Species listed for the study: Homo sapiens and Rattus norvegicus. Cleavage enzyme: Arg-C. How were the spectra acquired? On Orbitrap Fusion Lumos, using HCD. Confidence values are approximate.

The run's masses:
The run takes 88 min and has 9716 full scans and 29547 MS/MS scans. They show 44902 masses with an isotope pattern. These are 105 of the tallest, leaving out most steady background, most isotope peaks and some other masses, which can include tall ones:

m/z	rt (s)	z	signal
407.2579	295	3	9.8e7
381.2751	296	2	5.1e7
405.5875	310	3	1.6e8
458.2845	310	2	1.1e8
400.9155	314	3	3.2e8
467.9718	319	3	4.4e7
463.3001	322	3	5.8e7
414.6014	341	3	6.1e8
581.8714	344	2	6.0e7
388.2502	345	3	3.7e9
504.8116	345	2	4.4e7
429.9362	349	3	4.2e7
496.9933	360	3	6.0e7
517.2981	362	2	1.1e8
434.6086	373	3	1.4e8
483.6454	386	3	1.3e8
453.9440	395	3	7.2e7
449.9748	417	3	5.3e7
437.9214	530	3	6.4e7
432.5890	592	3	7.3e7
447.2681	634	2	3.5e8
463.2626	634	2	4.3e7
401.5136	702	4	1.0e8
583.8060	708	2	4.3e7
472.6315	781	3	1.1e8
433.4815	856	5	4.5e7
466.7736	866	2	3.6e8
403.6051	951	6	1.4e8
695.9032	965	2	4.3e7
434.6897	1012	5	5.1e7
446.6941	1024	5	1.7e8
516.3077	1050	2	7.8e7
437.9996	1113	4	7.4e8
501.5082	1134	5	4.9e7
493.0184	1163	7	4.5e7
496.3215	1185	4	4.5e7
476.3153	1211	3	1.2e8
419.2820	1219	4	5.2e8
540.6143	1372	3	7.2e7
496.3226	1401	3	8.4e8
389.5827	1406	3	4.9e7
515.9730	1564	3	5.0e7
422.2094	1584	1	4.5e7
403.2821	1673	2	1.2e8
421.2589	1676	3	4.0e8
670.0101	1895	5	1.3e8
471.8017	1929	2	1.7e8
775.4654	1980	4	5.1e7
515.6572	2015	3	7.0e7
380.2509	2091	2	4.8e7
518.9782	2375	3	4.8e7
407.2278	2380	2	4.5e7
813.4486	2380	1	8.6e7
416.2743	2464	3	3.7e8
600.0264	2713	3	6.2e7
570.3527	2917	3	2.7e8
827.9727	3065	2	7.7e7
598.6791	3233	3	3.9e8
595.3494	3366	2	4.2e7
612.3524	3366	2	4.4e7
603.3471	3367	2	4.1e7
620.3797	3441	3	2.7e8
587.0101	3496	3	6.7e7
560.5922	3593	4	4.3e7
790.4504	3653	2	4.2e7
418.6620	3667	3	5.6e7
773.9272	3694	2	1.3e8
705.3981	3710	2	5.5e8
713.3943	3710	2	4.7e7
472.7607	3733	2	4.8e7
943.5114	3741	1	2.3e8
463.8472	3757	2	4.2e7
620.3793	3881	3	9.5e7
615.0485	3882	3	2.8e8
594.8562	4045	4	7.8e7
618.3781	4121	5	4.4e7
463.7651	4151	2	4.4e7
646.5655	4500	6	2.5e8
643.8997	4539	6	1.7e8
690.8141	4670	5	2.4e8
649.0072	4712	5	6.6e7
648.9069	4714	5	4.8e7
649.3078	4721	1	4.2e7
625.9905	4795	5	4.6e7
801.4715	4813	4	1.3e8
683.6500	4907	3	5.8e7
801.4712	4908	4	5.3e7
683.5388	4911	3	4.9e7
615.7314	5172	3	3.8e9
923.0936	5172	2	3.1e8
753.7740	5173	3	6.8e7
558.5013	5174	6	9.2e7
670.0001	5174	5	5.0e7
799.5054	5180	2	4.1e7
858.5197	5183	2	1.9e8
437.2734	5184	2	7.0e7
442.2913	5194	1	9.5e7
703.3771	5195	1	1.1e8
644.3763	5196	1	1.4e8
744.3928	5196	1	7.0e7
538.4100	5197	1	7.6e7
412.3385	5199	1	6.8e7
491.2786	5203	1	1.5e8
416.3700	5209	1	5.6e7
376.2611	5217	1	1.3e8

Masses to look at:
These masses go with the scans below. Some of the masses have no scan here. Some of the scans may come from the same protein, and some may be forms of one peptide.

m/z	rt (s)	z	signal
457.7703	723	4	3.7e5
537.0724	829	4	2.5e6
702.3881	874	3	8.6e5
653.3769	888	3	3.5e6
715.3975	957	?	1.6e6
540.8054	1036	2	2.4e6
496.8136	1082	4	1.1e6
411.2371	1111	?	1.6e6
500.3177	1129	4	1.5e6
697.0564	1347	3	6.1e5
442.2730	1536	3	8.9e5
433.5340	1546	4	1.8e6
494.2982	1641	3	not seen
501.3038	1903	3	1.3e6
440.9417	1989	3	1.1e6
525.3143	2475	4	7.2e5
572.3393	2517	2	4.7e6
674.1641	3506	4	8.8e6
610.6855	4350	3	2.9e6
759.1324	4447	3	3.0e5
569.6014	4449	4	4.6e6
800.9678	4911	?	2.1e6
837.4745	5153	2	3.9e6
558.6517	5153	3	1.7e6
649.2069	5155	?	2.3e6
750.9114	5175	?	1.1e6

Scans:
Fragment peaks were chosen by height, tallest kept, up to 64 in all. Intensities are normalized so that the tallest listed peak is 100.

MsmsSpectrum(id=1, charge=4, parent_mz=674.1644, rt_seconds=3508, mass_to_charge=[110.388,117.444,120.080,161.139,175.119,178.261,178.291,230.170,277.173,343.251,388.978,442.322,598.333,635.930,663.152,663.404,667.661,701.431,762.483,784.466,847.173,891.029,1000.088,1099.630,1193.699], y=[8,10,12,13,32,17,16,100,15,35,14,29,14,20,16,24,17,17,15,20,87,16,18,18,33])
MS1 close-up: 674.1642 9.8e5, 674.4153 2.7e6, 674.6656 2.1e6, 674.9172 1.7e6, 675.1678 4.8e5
Fragment annotation: 175.119 -> y1+ +R; 891.029 -> y13++; 784.466 -> y19+++; 343.251 -> b1+ +[TMT6plex]-L; 442.322 -> b2+ +V; 701.431 -> b5+ +TTG; 635.930 -> b8++ +VLK[TMT6plex]; 762.483 -> b17+++; 120.080 -> Imm-F; 230.170 -> intact tag
Best match: [TMT6plex]-LVTTGVLK[TMT6plex]QTK[TMT6plex]GVGASGSFR
Assignment confidence: 0.90
Source protein: Histone H1.0 (H1-0, P07305, Homo sapiens)

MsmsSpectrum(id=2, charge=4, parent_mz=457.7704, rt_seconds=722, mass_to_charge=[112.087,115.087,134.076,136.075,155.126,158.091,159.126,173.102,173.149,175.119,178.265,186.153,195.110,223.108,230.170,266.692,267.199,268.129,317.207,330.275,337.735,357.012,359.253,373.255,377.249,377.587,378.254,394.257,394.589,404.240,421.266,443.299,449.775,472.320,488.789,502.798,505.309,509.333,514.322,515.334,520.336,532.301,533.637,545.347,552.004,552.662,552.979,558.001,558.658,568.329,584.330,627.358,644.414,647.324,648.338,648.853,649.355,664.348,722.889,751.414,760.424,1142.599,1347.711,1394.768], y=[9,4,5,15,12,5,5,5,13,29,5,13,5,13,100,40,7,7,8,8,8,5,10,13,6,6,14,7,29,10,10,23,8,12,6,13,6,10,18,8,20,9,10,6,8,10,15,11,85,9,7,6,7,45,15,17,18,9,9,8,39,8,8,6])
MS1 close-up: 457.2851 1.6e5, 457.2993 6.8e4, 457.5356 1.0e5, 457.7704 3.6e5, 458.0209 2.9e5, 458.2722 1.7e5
Fragment annotation: 175.119 -> y1+ +R; 266.692 -> y2++ +K[TMT6plex]; 394.589 -> y5+++ +K[TMT6plex]YE; 317.207 -> b1+ +[TMT6plex]-S; 404.240 -> b2+ +S; 532.301 -> b3+ +Q; 647.324 -> b4+ +D; 502.798 -> b5++ +K[TMT6plex]; 584.330 -> b6++ +Y; 648.853 -> b7++ +E; 158.091 -> y1-NH3+; 112.087 -> Imm-R-NH3; 136.075 -> Imm-Y; 230.170 -> intact tag; 649.355 -> b7++ isotope
Best match: [TMT6plex]-SSQDK[TMT6plex]YEK[TMT6plex]R
Assignment confidence: 0.99
Source protein: Protein POLR1D, isoform 2 (POLR1D, P0DPB5, Homo sapiens)

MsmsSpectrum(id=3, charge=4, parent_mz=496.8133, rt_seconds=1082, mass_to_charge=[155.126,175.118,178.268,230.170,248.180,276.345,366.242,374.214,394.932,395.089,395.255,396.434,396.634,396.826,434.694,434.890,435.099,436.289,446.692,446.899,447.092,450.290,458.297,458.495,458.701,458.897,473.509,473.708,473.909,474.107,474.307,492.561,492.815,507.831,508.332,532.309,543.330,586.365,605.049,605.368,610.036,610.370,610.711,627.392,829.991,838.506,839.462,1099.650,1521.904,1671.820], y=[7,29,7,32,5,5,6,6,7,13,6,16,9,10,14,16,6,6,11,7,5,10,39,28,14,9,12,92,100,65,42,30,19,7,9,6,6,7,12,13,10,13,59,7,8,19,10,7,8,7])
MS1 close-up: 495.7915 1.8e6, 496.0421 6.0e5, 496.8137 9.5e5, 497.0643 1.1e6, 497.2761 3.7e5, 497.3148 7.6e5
Fragment annotation: 175.118 -> y1+ +R; 374.214 -> y3+ +AQ; 543.330 -> y8++; 627.392 -> y10++ +PA; 366.242 -> b3++ +[TMT6plex]-GSK[TMT6plex]; 450.290 -> b5++ +PA; 492.561 -> parent-NH3++++; 230.170 -> intact tag; 492.815 -> parent-NH3++++ isotope
Best match: [TMT6plex]-GSK[TMT6plex]PAPK[TMT6plex]VSAAQR
Assignment confidence: 0.90
Source protein: Heterochromatin protein 1-binding protein 3 (HP1BP3, Q5SSJ5, Homo sapiens)

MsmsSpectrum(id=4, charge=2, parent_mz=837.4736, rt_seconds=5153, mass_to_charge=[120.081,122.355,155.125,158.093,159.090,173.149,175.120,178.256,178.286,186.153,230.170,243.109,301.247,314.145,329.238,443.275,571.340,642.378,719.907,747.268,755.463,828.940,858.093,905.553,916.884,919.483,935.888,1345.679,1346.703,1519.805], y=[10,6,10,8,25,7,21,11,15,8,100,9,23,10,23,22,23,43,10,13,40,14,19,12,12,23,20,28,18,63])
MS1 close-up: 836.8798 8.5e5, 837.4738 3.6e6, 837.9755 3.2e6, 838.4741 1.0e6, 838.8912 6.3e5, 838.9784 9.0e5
Fragment annotation: 175.120 -> y1+ +R; 919.483 -> y8+; 329.238 -> b1+ +[+229.1629]-V; 443.275 -> b2+ +N; 571.340 -> b3+ +Q; 642.378 -> b4+ +A; 755.463 -> b5+ +I; 158.093 -> y1-NH3+; 301.247 -> a1+; 243.109 -> NQ internal; 314.145 -> NQA internal; 159.090 -> Imm-W; 230.170 -> intact tag
Best match: [+229.1629]-VNQAIWLLCTGAR
Assignment confidence: 0.90
Source protein: Small ribosomal subunit protein uS7 (RPS5, P46782, Homo sapiens)

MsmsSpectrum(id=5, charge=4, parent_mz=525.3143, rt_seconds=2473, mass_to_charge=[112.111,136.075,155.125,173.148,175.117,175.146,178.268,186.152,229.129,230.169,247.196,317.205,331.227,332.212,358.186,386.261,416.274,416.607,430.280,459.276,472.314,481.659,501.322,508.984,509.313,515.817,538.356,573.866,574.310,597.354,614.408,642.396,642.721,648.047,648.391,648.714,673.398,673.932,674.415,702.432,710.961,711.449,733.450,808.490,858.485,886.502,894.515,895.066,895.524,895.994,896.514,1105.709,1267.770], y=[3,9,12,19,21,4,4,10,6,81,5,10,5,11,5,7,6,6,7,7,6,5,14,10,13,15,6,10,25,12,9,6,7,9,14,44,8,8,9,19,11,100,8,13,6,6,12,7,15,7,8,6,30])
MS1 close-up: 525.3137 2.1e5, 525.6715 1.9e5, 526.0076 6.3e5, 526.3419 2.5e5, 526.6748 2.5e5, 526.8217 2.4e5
Fragment annotation: 175.117 -> y1+ +R; 332.212 -> y3++ +MK[TMT6plex]; 508.984 -> y8+++; 459.276 -> b2+ +[TMT6plex]-TQ; 574.310 -> b3+ +D; 515.817 -> b5++ +VK[TMT6plex]; 597.354 -> b6++ +Y; 136.075 -> Imm-Y; 230.169 -> intact tag
Best match: [TMT6plex]-TQDVK[TMT6plex]YIEMK[TMT6plex]R
Assignment confidence: 0.98
Source protein: Probable U3 small nucleolar RNA-associated protein 11 (UTP11, Q9Y3A2, Homo sapiens)

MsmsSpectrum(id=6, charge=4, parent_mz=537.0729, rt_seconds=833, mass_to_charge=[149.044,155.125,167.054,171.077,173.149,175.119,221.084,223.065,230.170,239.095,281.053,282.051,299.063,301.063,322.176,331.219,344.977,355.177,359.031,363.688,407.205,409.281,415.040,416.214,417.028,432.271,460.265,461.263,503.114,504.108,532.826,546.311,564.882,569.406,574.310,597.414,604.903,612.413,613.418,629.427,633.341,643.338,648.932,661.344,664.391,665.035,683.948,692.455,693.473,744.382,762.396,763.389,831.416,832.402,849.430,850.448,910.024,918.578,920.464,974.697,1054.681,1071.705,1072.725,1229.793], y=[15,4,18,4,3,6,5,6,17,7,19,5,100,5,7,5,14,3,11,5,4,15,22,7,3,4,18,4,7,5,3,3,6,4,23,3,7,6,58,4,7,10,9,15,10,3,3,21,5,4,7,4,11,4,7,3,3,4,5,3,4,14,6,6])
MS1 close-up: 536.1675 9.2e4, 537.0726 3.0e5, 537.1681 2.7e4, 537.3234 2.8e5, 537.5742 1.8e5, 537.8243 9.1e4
Fragment annotation: 175.119 -> y1+ +R; 629.427 -> y3+ +PK[TMT6plex]; 564.882 -> y6++ +AAK[TMT6plex]; 613.418 -> y7++ +P; 409.281 -> y7+++; 648.932 -> y8++ +A; 692.455 -> y9++ +S; 331.219 -> b1+ +[TMT6plex]-T; 460.265 -> b2+ +E; 574.310 -> b3+ +N; 661.344 -> b4+ +S; 762.396 -> b5+ +T; 849.430 -> b6+ +S; 920.464 -> b7+ +A; 612.413 -> y3-NH3+; 604.903 -> y7-NH3++; 683.948 -> y9-NH3++; 643.338 -> b4-H2O+; 744.382 -> b5-H2O+; 831.416 -> b6-H2O+; 832.402 -> b6-NH3+; 432.271 -> a2+; 546.311 -> a3+; 532.826 -> parent-NH3++++
Best match: [TMT6plex]-TENSTSAPAAK[TMT6plex]PK[TMT6plex]R
Assignment confidence: 0.99
Source protein: Histone H1.0 (H1-0, P07305, Homo sapiens)

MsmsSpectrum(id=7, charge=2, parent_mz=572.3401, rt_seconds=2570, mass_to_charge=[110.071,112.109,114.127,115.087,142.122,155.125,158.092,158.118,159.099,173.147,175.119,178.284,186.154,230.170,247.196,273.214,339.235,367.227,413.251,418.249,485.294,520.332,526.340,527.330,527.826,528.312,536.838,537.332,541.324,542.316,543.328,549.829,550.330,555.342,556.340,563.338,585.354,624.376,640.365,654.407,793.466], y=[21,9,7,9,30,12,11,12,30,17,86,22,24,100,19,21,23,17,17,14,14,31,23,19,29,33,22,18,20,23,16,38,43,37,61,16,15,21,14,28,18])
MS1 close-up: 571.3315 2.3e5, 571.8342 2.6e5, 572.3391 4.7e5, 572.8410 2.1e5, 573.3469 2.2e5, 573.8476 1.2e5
Fragment annotation: nothing assigned
Best match: none found

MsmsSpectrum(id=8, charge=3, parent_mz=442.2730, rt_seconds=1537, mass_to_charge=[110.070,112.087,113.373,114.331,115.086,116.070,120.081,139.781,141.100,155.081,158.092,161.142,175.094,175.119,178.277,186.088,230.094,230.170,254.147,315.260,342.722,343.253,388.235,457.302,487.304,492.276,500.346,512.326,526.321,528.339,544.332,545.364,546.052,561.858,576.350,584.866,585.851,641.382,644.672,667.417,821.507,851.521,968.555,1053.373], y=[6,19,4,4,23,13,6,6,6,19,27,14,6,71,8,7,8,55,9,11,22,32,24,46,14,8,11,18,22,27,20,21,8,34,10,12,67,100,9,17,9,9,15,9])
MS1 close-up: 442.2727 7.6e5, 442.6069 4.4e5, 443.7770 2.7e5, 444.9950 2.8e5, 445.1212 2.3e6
Fragment annotation: 175.119 -> y1+ +R; 388.235 -> y4+ +GGV; 487.304 -> y5+ +V; 544.332 -> y6+ +G; 641.382 -> y7+ +P; 343.253 -> b1+ +[TMT6plex]-L; 457.302 -> b2+ +N; 528.339 -> b3+ +A; 342.722 -> b4++ +R; 526.321 -> b9++; 158.092 -> y1-NH3+; 667.417 -> b4-NH3+; 315.260 -> a1+; 500.346 -> a3+; 186.088 -> NA internal; 112.087 -> Imm-R-NH3; 230.170 -> intact tag
Best match: [TMT6plex]-LNARPGVGGVR
Assignment confidence: 0.99
Source protein: Polymerase delta-interacting protein 3 (POLDIP3, Q9BY77, Homo sapiens)

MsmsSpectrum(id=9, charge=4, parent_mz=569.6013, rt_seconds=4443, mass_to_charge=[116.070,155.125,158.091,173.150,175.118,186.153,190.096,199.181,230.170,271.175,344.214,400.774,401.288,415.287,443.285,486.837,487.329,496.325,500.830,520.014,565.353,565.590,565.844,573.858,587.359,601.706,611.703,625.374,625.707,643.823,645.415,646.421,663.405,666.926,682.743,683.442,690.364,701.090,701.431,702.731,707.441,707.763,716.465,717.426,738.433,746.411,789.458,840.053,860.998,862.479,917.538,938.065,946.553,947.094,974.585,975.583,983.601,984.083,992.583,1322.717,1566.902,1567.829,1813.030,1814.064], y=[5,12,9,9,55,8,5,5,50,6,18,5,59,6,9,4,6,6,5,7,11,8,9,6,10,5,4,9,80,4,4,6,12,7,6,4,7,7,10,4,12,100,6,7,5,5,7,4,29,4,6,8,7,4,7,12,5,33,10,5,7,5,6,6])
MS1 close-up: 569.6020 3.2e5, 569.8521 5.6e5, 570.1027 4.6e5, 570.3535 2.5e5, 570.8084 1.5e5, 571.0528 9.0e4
Fragment annotation: 175.118 -> y1+ +R; 401.288 -> y3+ +LI; 587.359 -> y5+ +AD; 690.364 -> y6+ +C; 573.858 -> y8++ +K[+229.1629]V; 738.433 -> y11++ +SLE; 611.703 -> y12+++ +K[+229.1629]; 344.214 -> b1+ +[+229.1629]-N; 443.285 -> b2+ +V; 400.774 -> b3++ +K[+229.1629]; 500.830 -> b5++ +SL; 565.353 -> b6++ +E; 496.325 -> b7+++ +K[+229.1629]; 938.065 -> b11++; 625.707 -> b11+++; 663.405 -> b12+++ +L; 701.090 -> b13+++ +I; 158.091 -> y1-NH3+; 271.175 -> y2-NH3+; 415.287 -> a2+; 230.170 -> intact tag; 701.431 -> b13+++ isotope
Best match: [+229.1629]-NVK[+229.1629]SLEK[+229.1629]VCADLIR
Assignment confidence: 0.90
Source protein: Small ribosomal subunit protein uS10 (RPS20, P60866, Homo sapiens)

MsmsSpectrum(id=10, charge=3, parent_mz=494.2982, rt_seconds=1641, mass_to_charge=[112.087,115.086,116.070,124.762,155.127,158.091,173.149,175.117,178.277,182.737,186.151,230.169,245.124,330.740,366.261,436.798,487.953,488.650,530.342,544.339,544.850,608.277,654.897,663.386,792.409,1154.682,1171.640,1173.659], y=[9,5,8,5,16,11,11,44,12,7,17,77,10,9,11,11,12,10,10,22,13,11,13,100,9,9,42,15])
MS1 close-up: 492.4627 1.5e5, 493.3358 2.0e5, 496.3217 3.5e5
Fragment annotation: 175.117 -> y1+ +R; 608.277 -> y5+; 436.798 -> b4++; 544.339 -> b6++ +TN; 158.091 -> y1-NH3+; 245.124 -> y2-NH3+; 487.953 -> parent-H2O+++; 112.087 -> Imm-R-NH3; 230.169 -> intact tag
Best match: [TMT6plex]-TK[TMT6plex]ALTNMSR as its M+1 isotope
Assignment confidence: 0.99
Source protein: Polymerase delta-interacting protein 3 (POLDIP3, Q9BY77, Homo sapiens)

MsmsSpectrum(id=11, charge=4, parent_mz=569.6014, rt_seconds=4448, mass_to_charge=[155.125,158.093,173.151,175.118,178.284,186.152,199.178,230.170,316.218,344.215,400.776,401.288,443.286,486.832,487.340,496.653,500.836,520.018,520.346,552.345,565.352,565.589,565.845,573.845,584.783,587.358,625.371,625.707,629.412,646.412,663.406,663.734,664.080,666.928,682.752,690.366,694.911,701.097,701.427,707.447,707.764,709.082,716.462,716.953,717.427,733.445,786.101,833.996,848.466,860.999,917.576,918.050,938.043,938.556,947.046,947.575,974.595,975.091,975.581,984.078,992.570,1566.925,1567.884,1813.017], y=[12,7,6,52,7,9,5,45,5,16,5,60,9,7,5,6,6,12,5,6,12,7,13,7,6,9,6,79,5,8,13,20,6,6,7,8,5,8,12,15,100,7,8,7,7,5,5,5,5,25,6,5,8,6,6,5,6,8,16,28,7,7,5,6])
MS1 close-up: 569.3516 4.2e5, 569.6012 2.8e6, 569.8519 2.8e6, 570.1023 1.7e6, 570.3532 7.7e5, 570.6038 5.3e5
Same precursor as scan 9 and at about the same time. Recurring here: scan 9's b11+++, b12+++, b13+++, y1+, y3+, y5+, y6+ and y8++.
Fragment annotation: 175.118 -> y1+ +R; 401.288 -> y3+ +LI; 587.358 -> y5+ +AD; 690.366 -> y6+ +C; 573.845 -> y8++ +K[+229.1629]V; 694.911 -> y10++ +LE; 344.215 -> b1+ +[+229.1629]-N; 443.286 -> b2+ +V; 400.776 -> b3++ +K[+229.1629]; 500.836 -> b5++ +SL; 565.352 -> b6++ +E; 938.043 -> b11++; 625.707 -> b11+++; 663.406 -> b12+++ +L; 701.097 -> b13+++ +I; 158.093 -> y1-NH3+; 316.218 -> a1+; 230.170 -> intact tag; 701.427 -> b13+++ isotope
Best match: [+229.1629]-NVK[+229.1629]SLEK[+229.1629]VCADLIR
Assignment confidence: 0.90
Source protein: Small ribosomal subunit protein uS10 (RPS20, P60866, Homo sapiens)

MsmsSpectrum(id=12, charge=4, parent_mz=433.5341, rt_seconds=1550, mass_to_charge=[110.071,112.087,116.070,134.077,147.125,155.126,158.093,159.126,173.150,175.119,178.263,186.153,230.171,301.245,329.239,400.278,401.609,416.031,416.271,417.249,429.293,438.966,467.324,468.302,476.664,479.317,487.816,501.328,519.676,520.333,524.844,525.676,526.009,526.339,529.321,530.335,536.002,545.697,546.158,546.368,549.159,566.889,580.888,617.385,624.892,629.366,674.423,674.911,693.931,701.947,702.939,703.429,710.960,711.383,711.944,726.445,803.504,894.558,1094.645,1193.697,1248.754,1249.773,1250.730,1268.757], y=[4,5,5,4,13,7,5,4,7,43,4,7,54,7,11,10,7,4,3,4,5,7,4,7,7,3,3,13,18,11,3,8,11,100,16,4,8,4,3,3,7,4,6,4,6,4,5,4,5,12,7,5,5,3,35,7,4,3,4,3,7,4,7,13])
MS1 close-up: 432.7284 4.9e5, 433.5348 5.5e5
Fragment annotation: 175.119 -> y1+ +R; 417.249 -> y3+ +IE; 401.609 -> y6+++ +AK[TMT6plex]K[TMT6plex]; 701.947 -> y8++ +AE; 468.302 -> y8+++; 329.239 -> b1+ +[TMT6plex]-V; 400.278 -> b2+ +A; 529.321 -> b3+ +E; 479.317 -> b5++ +AK[TMT6plex]; 438.966 -> b6+++ +K[TMT6plex]; 476.664 -> b7+++ +I; 519.676 -> b8+++ +E; 158.093 -> y1-NH3+; 301.245 -> a1+; 501.328 -> a3+; 112.087 -> Imm-R-NH3; 230.171 -> intact tag
Best match: [TMT6plex]-VAEAK[TMT6plex]K[TMT6plex]IER
Assignment confidence: 0.99
Source protein: Probable U3 small nucleolar RNA-associated protein 11 (UTP11, Q9Y3A2, Homo sapiens)

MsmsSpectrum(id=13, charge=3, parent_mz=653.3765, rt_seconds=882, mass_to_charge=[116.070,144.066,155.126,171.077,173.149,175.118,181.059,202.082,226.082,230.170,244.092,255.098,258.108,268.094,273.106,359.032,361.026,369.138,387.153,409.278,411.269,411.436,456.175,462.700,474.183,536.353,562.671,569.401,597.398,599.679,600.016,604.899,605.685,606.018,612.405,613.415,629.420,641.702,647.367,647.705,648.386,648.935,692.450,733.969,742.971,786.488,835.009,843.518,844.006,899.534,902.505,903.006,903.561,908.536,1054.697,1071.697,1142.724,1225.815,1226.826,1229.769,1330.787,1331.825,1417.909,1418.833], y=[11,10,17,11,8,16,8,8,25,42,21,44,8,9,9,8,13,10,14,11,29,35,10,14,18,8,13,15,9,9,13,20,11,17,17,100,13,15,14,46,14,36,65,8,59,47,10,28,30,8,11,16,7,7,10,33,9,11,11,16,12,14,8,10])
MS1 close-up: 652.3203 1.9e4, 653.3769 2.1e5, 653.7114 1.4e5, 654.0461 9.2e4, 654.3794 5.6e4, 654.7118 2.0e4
Against scan 6, this peptide measures about 187.15 Da lighter. Recurring here: scan 6's y1+, y3+, y7++, y8++ and y9++. Shifted by that mass: that scan's b1+ to 144.066, b2+ to 273.106, b3+ to 387.153, b4+ to 474.183.
Fragment annotation: 175.118 -> y1+ +R; 629.420 -> y3+ +PK[TMT6plex]; 1225.815 -> y7+; 613.415 -> y7++; 648.935 -> y8++ +A; 692.450 -> y9++ +S; 742.971 -> y10++ +T; 786.488 -> y11++ +S; 843.518 -> y12++ +N; 144.066 -> b1+ +[Acetyl]-T; 273.106 -> b2+ +E; 387.153 -> b3+ +N; 474.183 -> b4+ +S; 612.405 -> y3-NH3+; 604.899 -> y7-NH3++; 733.969 -> y10-H2O++; 835.009 -> y12-NH3++; 255.098 -> b2-H2O+; 369.138 -> b3-H2O+; 456.175 -> b4-H2O+; 116.070 -> a1+; 647.367 -> parent-H2O+++; 647.705 -> parent-NH3+++; 202.082 -> NS internal; 226.082 -> EN-H2O internal; 244.092 -> EN internal; 597.398 -> PAAK[TMT6plex] internal; 230.170 -> intact tag; 1226.826 -> y7+ isotope
Best match: [Acetyl]-TENSTSAPAAK[TMT6plex]PK[TMT6plex]R
Assignment confidence: 0.99
Source protein: Histone H1.0 (H1-0, P07305, Homo sapiens)

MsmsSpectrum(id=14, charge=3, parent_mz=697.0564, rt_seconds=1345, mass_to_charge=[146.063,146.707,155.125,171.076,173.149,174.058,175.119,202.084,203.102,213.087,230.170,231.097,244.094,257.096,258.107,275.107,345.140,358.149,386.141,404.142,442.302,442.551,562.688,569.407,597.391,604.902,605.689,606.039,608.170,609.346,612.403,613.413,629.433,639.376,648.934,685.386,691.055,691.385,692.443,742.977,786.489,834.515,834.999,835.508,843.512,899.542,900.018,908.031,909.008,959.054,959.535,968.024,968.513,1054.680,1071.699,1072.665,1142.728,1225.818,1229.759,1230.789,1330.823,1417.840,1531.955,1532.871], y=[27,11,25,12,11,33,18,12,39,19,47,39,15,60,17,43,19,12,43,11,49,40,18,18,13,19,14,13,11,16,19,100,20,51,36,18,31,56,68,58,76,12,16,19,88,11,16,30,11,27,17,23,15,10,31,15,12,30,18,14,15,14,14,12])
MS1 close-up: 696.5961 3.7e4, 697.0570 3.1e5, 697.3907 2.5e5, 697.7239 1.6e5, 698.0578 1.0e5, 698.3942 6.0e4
Against scan 13, the neutral mass is about 131.04 Da heavier. Shared peaks include scan 13's y3+, y7+, y7++, y8++, y9++, y10++, y11++ and y12++. Shifted by that mass: that scan's b1+ to 275.107 (b2+ here).
Fragment annotation: 175.119 -> y1+ +R; 629.433 -> y3+ +PK[TMT6plex]; 1225.818 -> y7+; 613.413 -> y7++; 648.934 -> y8++ +A; 692.443 -> y9++ +S; 742.977 -> y10++ +T; 786.489 -> y11++ +S; 843.512 -> y12++ +N; 908.031 -> y13++ +E; 605.689 -> y13+++; 639.376 -> y14+++ +T; 174.058 -> b1+ +[Acetyl]-M; 275.107 -> b2+ +T; 612.403 -> y3-NH3+; 604.902 -> y7-NH3++; 834.515 -> y12-H2O++; 834.999 -> y12-NH3++; 257.096 -> b2-H2O+; 386.141 -> b3-H2O+; 146.063 -> a1+; 691.055 -> parent-H2O+++; 691.385 -> parent-NH3+++; 202.084 -> NS internal; 203.102 -> TE-CO internal; 213.087 -> TE-H2O internal; 231.097 -> TE internal; 244.094 -> EN internal; 345.140 -> TEN internal; 597.391 -> PAAK[TMT6plex] internal; 230.170 -> intact tag; 835.508 -> y12-NH3++ isotope
Best match: [Acetyl]-MTENSTSAPAAK[TMT6plex]PK[TMT6plex]R
Assignment confidence: 0.99
Source protein: Histone H1.0 (H1-0, P07305, Homo sapiens)

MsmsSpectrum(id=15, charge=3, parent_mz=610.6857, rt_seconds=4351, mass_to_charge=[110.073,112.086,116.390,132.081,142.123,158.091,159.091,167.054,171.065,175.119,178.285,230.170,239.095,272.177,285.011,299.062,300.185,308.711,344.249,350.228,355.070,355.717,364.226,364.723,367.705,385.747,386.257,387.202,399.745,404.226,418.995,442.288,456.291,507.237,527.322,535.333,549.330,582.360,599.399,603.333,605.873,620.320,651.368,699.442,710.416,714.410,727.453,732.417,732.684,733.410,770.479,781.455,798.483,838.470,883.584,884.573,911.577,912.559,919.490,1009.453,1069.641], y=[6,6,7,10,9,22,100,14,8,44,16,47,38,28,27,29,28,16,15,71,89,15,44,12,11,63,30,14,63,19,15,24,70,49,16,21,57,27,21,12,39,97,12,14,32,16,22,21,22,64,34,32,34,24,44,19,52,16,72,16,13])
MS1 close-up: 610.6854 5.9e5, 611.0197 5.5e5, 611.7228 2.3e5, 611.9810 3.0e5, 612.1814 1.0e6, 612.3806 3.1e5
Relative to scan 4, the neutral mass is about 156.10 Da heavier. Recurring here: that scan's y1+ and y8+. Shifted by that mass: scan 4's b3+ to 727.453 (b4+ here), b4+ to 798.483 (b5+ here), b5+ to 911.577 (b6+ here).
Fragment annotation: 175.119 -> y1+ +R; 404.226 -> y4+ +TGA; 507.237 -> y5+ +C; 620.320 -> y6+ +L; 733.410 -> y7+ +L; 919.490 -> y8+ +W; 727.453 -> b4+; 364.226 -> b4++; 798.483 -> b5+ +A; 399.745 -> b5++; 911.577 -> b6+ +I; 456.291 -> b6++; 549.330 -> b7++ +W; 605.873 -> b8++ +L; 158.091 -> y1-NH3+; 387.202 -> y4-NH3+; 582.360 -> b3-NH3+; 710.416 -> b4-NH3+; 355.717 -> b4-NH3++; 781.455 -> b5-NH3+; 112.086 -> Imm-R-NH3; 159.091 -> Imm-W; 230.170 -> intact tag
Best match: [+229.1629]-RVNQAIWLLCTGAR
Assignment confidence: 0.90
Source protein: Small ribosomal subunit protein uS7 (RPS5, P46782, Homo sapiens)

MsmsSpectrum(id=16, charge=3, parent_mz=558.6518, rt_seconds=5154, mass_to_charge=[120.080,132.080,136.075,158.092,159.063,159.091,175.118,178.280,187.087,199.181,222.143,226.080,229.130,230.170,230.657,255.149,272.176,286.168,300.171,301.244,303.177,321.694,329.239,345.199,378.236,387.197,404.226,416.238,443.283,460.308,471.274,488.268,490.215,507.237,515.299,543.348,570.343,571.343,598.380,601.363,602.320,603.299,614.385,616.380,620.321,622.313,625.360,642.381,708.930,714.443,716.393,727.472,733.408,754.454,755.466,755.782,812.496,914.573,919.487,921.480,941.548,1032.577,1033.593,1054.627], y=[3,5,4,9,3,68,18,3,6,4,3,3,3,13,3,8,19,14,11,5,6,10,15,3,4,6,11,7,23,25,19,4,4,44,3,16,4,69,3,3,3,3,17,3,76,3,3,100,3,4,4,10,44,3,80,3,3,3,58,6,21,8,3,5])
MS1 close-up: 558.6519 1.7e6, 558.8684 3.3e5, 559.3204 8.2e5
The same neutral mass as scan 4, at another charge and at about the same time. Recurring here: that scan's b1+, b2+, b3+, b4+, b5+, y1+ and y8+.
Fragment annotation: 175.118 -> y1+ +R; 303.177 -> y3+ +GA; 404.226 -> y4+ +T; 507.237 -> y5+ +C; 620.321 -> y6+ +L; 733.408 -> y7+ +L; 919.487 -> y8+ +W; 1032.577 -> y9+ +I; 329.239 -> b1+ +[+229.1629]-V; 443.283 -> b2+ +N; 571.343 -> b3+ +Q; 642.381 -> b4+ +A; 755.466 -> b5+ +I; 941.548 -> b6+ +W; 1054.627 -> b7+ +L; 158.092 -> y1-NH3+; 229.130 -> y2-NH3+; 387.197 -> y4-NH3+; 490.215 -> y5-NH3+; 603.299 -> y6-NH3+; 625.360 -> b4-NH3+; 301.244 -> a1+; 543.348 -> a3+; 614.385 -> a4+; 727.472 -> a5+; 272.176 -> IW-CO internal; 300.171 -> IW internal; 159.091 -> Imm-W; 230.170 -> intact tag
Best match: [+229.1629]-VNQAIWLLCTGAR
Assignment confidence: 0.90
Source protein: Small ribosomal subunit protein uS7 (RPS5, P46782, Homo sapiens)

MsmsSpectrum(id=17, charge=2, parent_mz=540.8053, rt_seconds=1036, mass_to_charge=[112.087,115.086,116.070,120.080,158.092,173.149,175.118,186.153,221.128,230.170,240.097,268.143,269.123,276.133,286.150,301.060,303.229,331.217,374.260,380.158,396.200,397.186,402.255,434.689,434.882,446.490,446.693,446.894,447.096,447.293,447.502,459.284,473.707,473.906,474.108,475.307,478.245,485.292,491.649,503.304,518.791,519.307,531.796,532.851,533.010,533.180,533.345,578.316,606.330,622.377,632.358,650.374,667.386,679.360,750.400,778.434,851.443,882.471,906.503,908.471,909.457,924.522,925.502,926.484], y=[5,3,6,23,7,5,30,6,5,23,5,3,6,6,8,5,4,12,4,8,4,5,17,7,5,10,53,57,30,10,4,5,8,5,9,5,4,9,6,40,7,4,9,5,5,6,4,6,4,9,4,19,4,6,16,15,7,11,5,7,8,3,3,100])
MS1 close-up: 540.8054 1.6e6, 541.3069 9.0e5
Fragment annotation: 175.118 -> y1+ +R; 578.316 -> y4+ +FQQ; 679.360 -> y5+ +T; 750.400 -> y6+ +A; 331.217 -> b1+ +[TMT6plex]-T; 402.255 -> b2+ +A; 503.304 -> b3+ +T; 650.374 -> b4+ +F; 778.434 -> b5+ +Q; 906.503 -> b6+ +Q; 158.092 -> y1-NH3+; 286.150 -> y2-NH3+; 485.292 -> b3-H2O+; 632.358 -> b4-H2O+; 303.229 -> a1+; 374.260 -> a2+; 475.307 -> a3+; 622.377 -> a4+; 531.796 -> parent-H2O++; 112.087 -> Imm-R-NH3; 120.080 -> Imm-F; 230.170 -> intact tag
Best match: [TMT6plex]-TATFQQR
Assignment confidence: 0.99
Source protein: Polymerase delta-interacting protein 3 (POLDIP3, Q9BY77, Homo sapiens)

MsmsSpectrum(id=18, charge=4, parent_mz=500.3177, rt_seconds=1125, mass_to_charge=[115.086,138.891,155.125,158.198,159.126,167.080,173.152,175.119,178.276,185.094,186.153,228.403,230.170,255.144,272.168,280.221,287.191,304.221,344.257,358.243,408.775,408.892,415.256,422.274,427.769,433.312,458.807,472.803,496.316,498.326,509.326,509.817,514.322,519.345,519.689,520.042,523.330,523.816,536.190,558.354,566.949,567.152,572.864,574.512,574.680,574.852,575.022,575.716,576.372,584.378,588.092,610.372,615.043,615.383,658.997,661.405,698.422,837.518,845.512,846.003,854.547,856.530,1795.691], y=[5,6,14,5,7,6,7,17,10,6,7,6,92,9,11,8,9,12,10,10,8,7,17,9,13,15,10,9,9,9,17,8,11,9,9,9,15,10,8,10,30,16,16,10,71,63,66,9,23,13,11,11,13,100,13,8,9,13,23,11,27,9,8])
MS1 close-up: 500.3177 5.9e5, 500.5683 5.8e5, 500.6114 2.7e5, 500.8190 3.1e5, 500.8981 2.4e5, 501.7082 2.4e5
Fragment annotation: 175.119 -> y1+ +R; 272.168 -> y2+ +P; 854.547 -> y5+ +PQK[TMT6plex]; 427.769 -> y5++; 358.243 -> b2++ +[TMT6plex]-K[TMT6plex]Q; 422.274 -> b3++ +Q; 472.803 -> b4++ +T; 523.330 -> b5++ +T; 572.864 -> b6++ +V; 576.372 -> b9+++ +PQK[TMT6plex]; 255.144 -> y2-NH3+; 837.518 -> y5-NH3+; 514.322 -> b5-H2O++; 230.170 -> intact tag
Best match: [TMT6plex]-K[TMT6plex]QQTTVPQK[TMT6plex]PR
Assignment confidence: 0.99
Source protein: Polymerase delta-interacting protein 3 (POLDIP3, Q9BY77, Homo sapiens)

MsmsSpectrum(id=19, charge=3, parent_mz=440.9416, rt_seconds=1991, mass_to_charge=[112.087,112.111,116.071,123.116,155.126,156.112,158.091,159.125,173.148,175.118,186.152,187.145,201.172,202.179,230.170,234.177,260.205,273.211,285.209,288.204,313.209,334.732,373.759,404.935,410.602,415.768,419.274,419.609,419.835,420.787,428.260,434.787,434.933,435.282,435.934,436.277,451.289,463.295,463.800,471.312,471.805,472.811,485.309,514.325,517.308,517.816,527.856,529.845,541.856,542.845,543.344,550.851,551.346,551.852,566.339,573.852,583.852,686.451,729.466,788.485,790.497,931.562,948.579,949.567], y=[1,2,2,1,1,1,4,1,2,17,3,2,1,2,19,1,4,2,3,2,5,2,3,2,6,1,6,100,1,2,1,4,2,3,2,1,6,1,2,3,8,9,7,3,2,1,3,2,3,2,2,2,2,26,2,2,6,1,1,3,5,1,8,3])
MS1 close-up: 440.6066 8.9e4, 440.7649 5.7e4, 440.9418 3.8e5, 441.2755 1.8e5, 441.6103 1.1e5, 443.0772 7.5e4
Fragment annotation: 175.118 -> y1+ +R; 288.204 -> y2+ +L; 373.759 -> y4++ +K[TMT6plex]T; 472.811 -> y6++ +PT; 517.308 -> b5++; 573.852 -> b6++ +L; 158.091 -> y1-NH3+; 415.768 -> y5-NH3++; 463.800 -> y6-H2O++; 419.609 -> parent-CH4SO+++; 434.933 -> parent-H2O+++; 112.087 -> Imm-R-NH3; 230.170 -> intact tag
Best match: [TMT6plex]-M[Oxidation]PTK[TMT6plex]TLR
Assignment confidence: 0.50
Source protein: Small ribosomal subunit protein uS10 (RPS20, P60866, Homo sapiens), if the peptide is right

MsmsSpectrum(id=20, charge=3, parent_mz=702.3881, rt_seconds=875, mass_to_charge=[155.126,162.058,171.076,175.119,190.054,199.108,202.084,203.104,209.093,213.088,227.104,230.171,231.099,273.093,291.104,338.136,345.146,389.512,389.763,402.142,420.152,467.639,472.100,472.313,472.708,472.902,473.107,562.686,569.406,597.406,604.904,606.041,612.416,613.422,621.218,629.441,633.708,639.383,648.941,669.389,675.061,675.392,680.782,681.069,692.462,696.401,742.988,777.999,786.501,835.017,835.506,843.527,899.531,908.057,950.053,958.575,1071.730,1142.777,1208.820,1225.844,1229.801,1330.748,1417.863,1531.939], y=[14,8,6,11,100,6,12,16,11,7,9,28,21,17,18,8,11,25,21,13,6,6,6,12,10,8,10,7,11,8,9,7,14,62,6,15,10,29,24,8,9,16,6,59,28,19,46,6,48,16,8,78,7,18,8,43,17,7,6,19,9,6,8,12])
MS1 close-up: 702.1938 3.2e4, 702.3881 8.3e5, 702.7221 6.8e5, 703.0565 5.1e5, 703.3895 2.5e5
Relative to scan 14, the neutral mass is about 16.00 Da heavier. The peaks in common include scan 14's y3+, y7+, y7++, y8++, y10++, y11++, y12++ and y14+++. Moved by the same mass: that scan's b1+ to 190.054, b2+ to 291.104.
Fragment annotation: 175.119 -> y1+ +R; 629.441 -> y3+ +PK[TMT6plex]; 1225.844 -> y7+; 613.422 -> y7++; 648.941 -> y8++ +A; 692.462 -> y9++ +S; 742.988 -> y10++ +T; 786.501 -> y11++ +S; 843.527 -> y12++ +N; 562.686 -> y12+++; 908.057 -> y13++ +E; 958.575 -> y14++ +T; 639.383 -> y14+++; 190.054 -> b1+ +[Acetyl]-M[Oxidation]; 291.104 -> b2+ +T; 420.152 -> b3+ +E; 621.218 -> b5+ +NS; 612.416 -> y3-NH3+; 1208.820 -> y7-NH3+; 604.904 -> y7-NH3++; 835.017 -> y12-NH3++; 899.531 -> y13-NH3++; 950.053 -> y14-NH3++; 227.104 -> b2-CH4SO+; 273.093 -> b2-H2O+; 402.142 -> b3-H2O+; 162.058 -> a1+; 696.401 -> parent-H2O+++; 345.146 -> TEN internal; 230.171 -> intact tag
Best match: [Acetyl]-M[Oxidation]TENSTSAPAAK[TMT6plex]PK[TMT6plex]R
Assignment confidence: 0.99
Source protein: Histone H1.0 (H1-0, P07305, Homo sapiens)

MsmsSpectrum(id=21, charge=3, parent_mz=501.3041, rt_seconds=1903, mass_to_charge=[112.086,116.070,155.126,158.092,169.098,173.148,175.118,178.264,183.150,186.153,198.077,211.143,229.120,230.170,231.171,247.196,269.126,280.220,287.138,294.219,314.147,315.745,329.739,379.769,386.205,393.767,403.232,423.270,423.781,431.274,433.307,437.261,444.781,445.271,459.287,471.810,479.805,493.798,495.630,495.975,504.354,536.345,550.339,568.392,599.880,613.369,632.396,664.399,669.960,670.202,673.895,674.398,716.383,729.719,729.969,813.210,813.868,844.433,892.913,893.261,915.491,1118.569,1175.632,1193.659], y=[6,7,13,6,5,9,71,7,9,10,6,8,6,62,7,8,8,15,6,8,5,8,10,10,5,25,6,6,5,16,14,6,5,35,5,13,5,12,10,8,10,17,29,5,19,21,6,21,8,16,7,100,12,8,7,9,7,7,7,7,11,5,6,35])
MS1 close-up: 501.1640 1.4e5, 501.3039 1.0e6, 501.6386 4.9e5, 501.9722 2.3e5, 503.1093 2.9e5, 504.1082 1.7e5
Fragment annotation: 175.118 -> y1+ +R; 403.232 -> y3+ +VE; 613.369 -> y5+ +PI; 716.383 -> y6+ +C; 844.433 -> y7+ +Q; 294.219 -> b1++ +[+229.1629]-K[+229.1629]; 329.739 -> b2++ +A; 393.767 -> b3++ +Q; 445.271 -> b4++ +C; 493.798 -> b5++ +P; 550.339 -> b6++ +I; 599.880 -> b7++ +V; 664.399 -> b8++ +E; 158.092 -> y1-NH3+; 287.138 -> y2-NH3+; 386.205 -> y3-NH3+; 495.630 -> parent-NH3+++; 112.086 -> Imm-R-NH3; 230.170 -> intact tag
Best match: [+229.1629]-K[+229.1629]AQCPIVER
Assignment confidence: 0.90
Source protein: Small ribosomal subunit protein uS7 (RPS5, P46782, Homo sapiens)

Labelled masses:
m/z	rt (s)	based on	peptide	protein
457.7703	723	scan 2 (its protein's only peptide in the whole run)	[TMT6plex]-SSQDK[TMT6plex]YEK[TMT6plex]R	POLR1D (rests on one peptide)
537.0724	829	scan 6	[TMT6plex]-TENSTSAPAAK[TMT6plex]PK[TMT6plex]R	H1-0
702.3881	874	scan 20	[Acetyl]-M[Oxidation]TENSTSAPAAK[TMT6plex]PK[TMT6plex]R	H1-0
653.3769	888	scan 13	[Acetyl]-TENSTSAPAAK[TMT6plex]PK[TMT6plex]R	H1-0
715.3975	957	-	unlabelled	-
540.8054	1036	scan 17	[TMT6plex]-TATFQQR	POLDIP3
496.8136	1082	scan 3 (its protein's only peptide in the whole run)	[TMT6plex]-GSK[TMT6plex]PAPK[TMT6plex]VSAAQR	HP1BP3 (rests on one peptide)
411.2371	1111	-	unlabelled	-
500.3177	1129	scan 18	[TMT6plex]-K[TMT6plex]QQTTVPQK[TMT6plex]PR	POLDIP3
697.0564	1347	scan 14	[Acetyl]-MTENSTSAPAAK[TMT6plex]PK[TMT6plex]R	H1-0
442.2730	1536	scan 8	[TMT6plex]-LNARPGVGGVR	POLDIP3
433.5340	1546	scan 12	[TMT6plex]-VAEAK[TMT6plex]K[TMT6plex]IER	UTP11
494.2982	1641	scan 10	[TMT6plex]-TK[TMT6plex]ALTNMSR as its M+1 isotope	POLDIP3
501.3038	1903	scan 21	[+229.1629]-K[+229.1629]AQCPIVER	RPS5
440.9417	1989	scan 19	[TMT6plex]-M[Oxidation]PTK[TMT6plex]TLR (only a guess)	RPS20, if the peptide is right
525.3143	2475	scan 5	[TMT6plex]-TQDVK[TMT6plex]YIEMK[TMT6plex]R	UTP11
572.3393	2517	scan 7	unlabelled	-
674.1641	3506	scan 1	[TMT6plex]-LVTTGVLK[TMT6plex]QTK[TMT6plex]GVGASGSFR	H1-0
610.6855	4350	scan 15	[+229.1629]-RVNQAIWLLCTGAR	RPS5
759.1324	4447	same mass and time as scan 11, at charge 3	[+229.1629]-NVK[+229.1629]SLEK[+229.1629]VCADLIR	RPS20
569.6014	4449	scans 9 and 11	[+229.1629]-NVK[+229.1629]SLEK[+229.1629]VCADLIR	RPS20
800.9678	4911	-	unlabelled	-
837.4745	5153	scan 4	[+229.1629]-VNQAIWLLCTGAR	RPS5
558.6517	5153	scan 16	[+229.1629]-VNQAIWLLCTGAR	RPS5
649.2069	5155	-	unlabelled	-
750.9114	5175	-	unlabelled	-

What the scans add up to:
- Scans 1, 6, 13, 14 and 20: 3 peptides of Histone H1.0 (H1-0, P07305, Homo sapiens). These scans cover residues 1-15 and 75-94 of its 194 residues.
- Scans 4, 15, 16 and 21: 3 peptides of Small ribosomal subunit protein uS7 (RPS5, P46782, Homo sapiens). These scans cover residues 63-71 and 146-159 of its 204 residues.
- Scans 5 and 12: 2 peptides of Probable U3 small nucleolar RNA-associated protein 11 (UTP11, Q9Y3A2, Homo sapiens). These scans cover residues 99-118 of its 253 residues.
- Scans 8, 10, 17 and 18: 4 peptides of Polymerase delta-interacting protein 3 (POLDIP3, Q9BY77, Homo sapiens). These scans cover residues 21-31, 47-53, 102-112 and 247-255 of its 421 residues.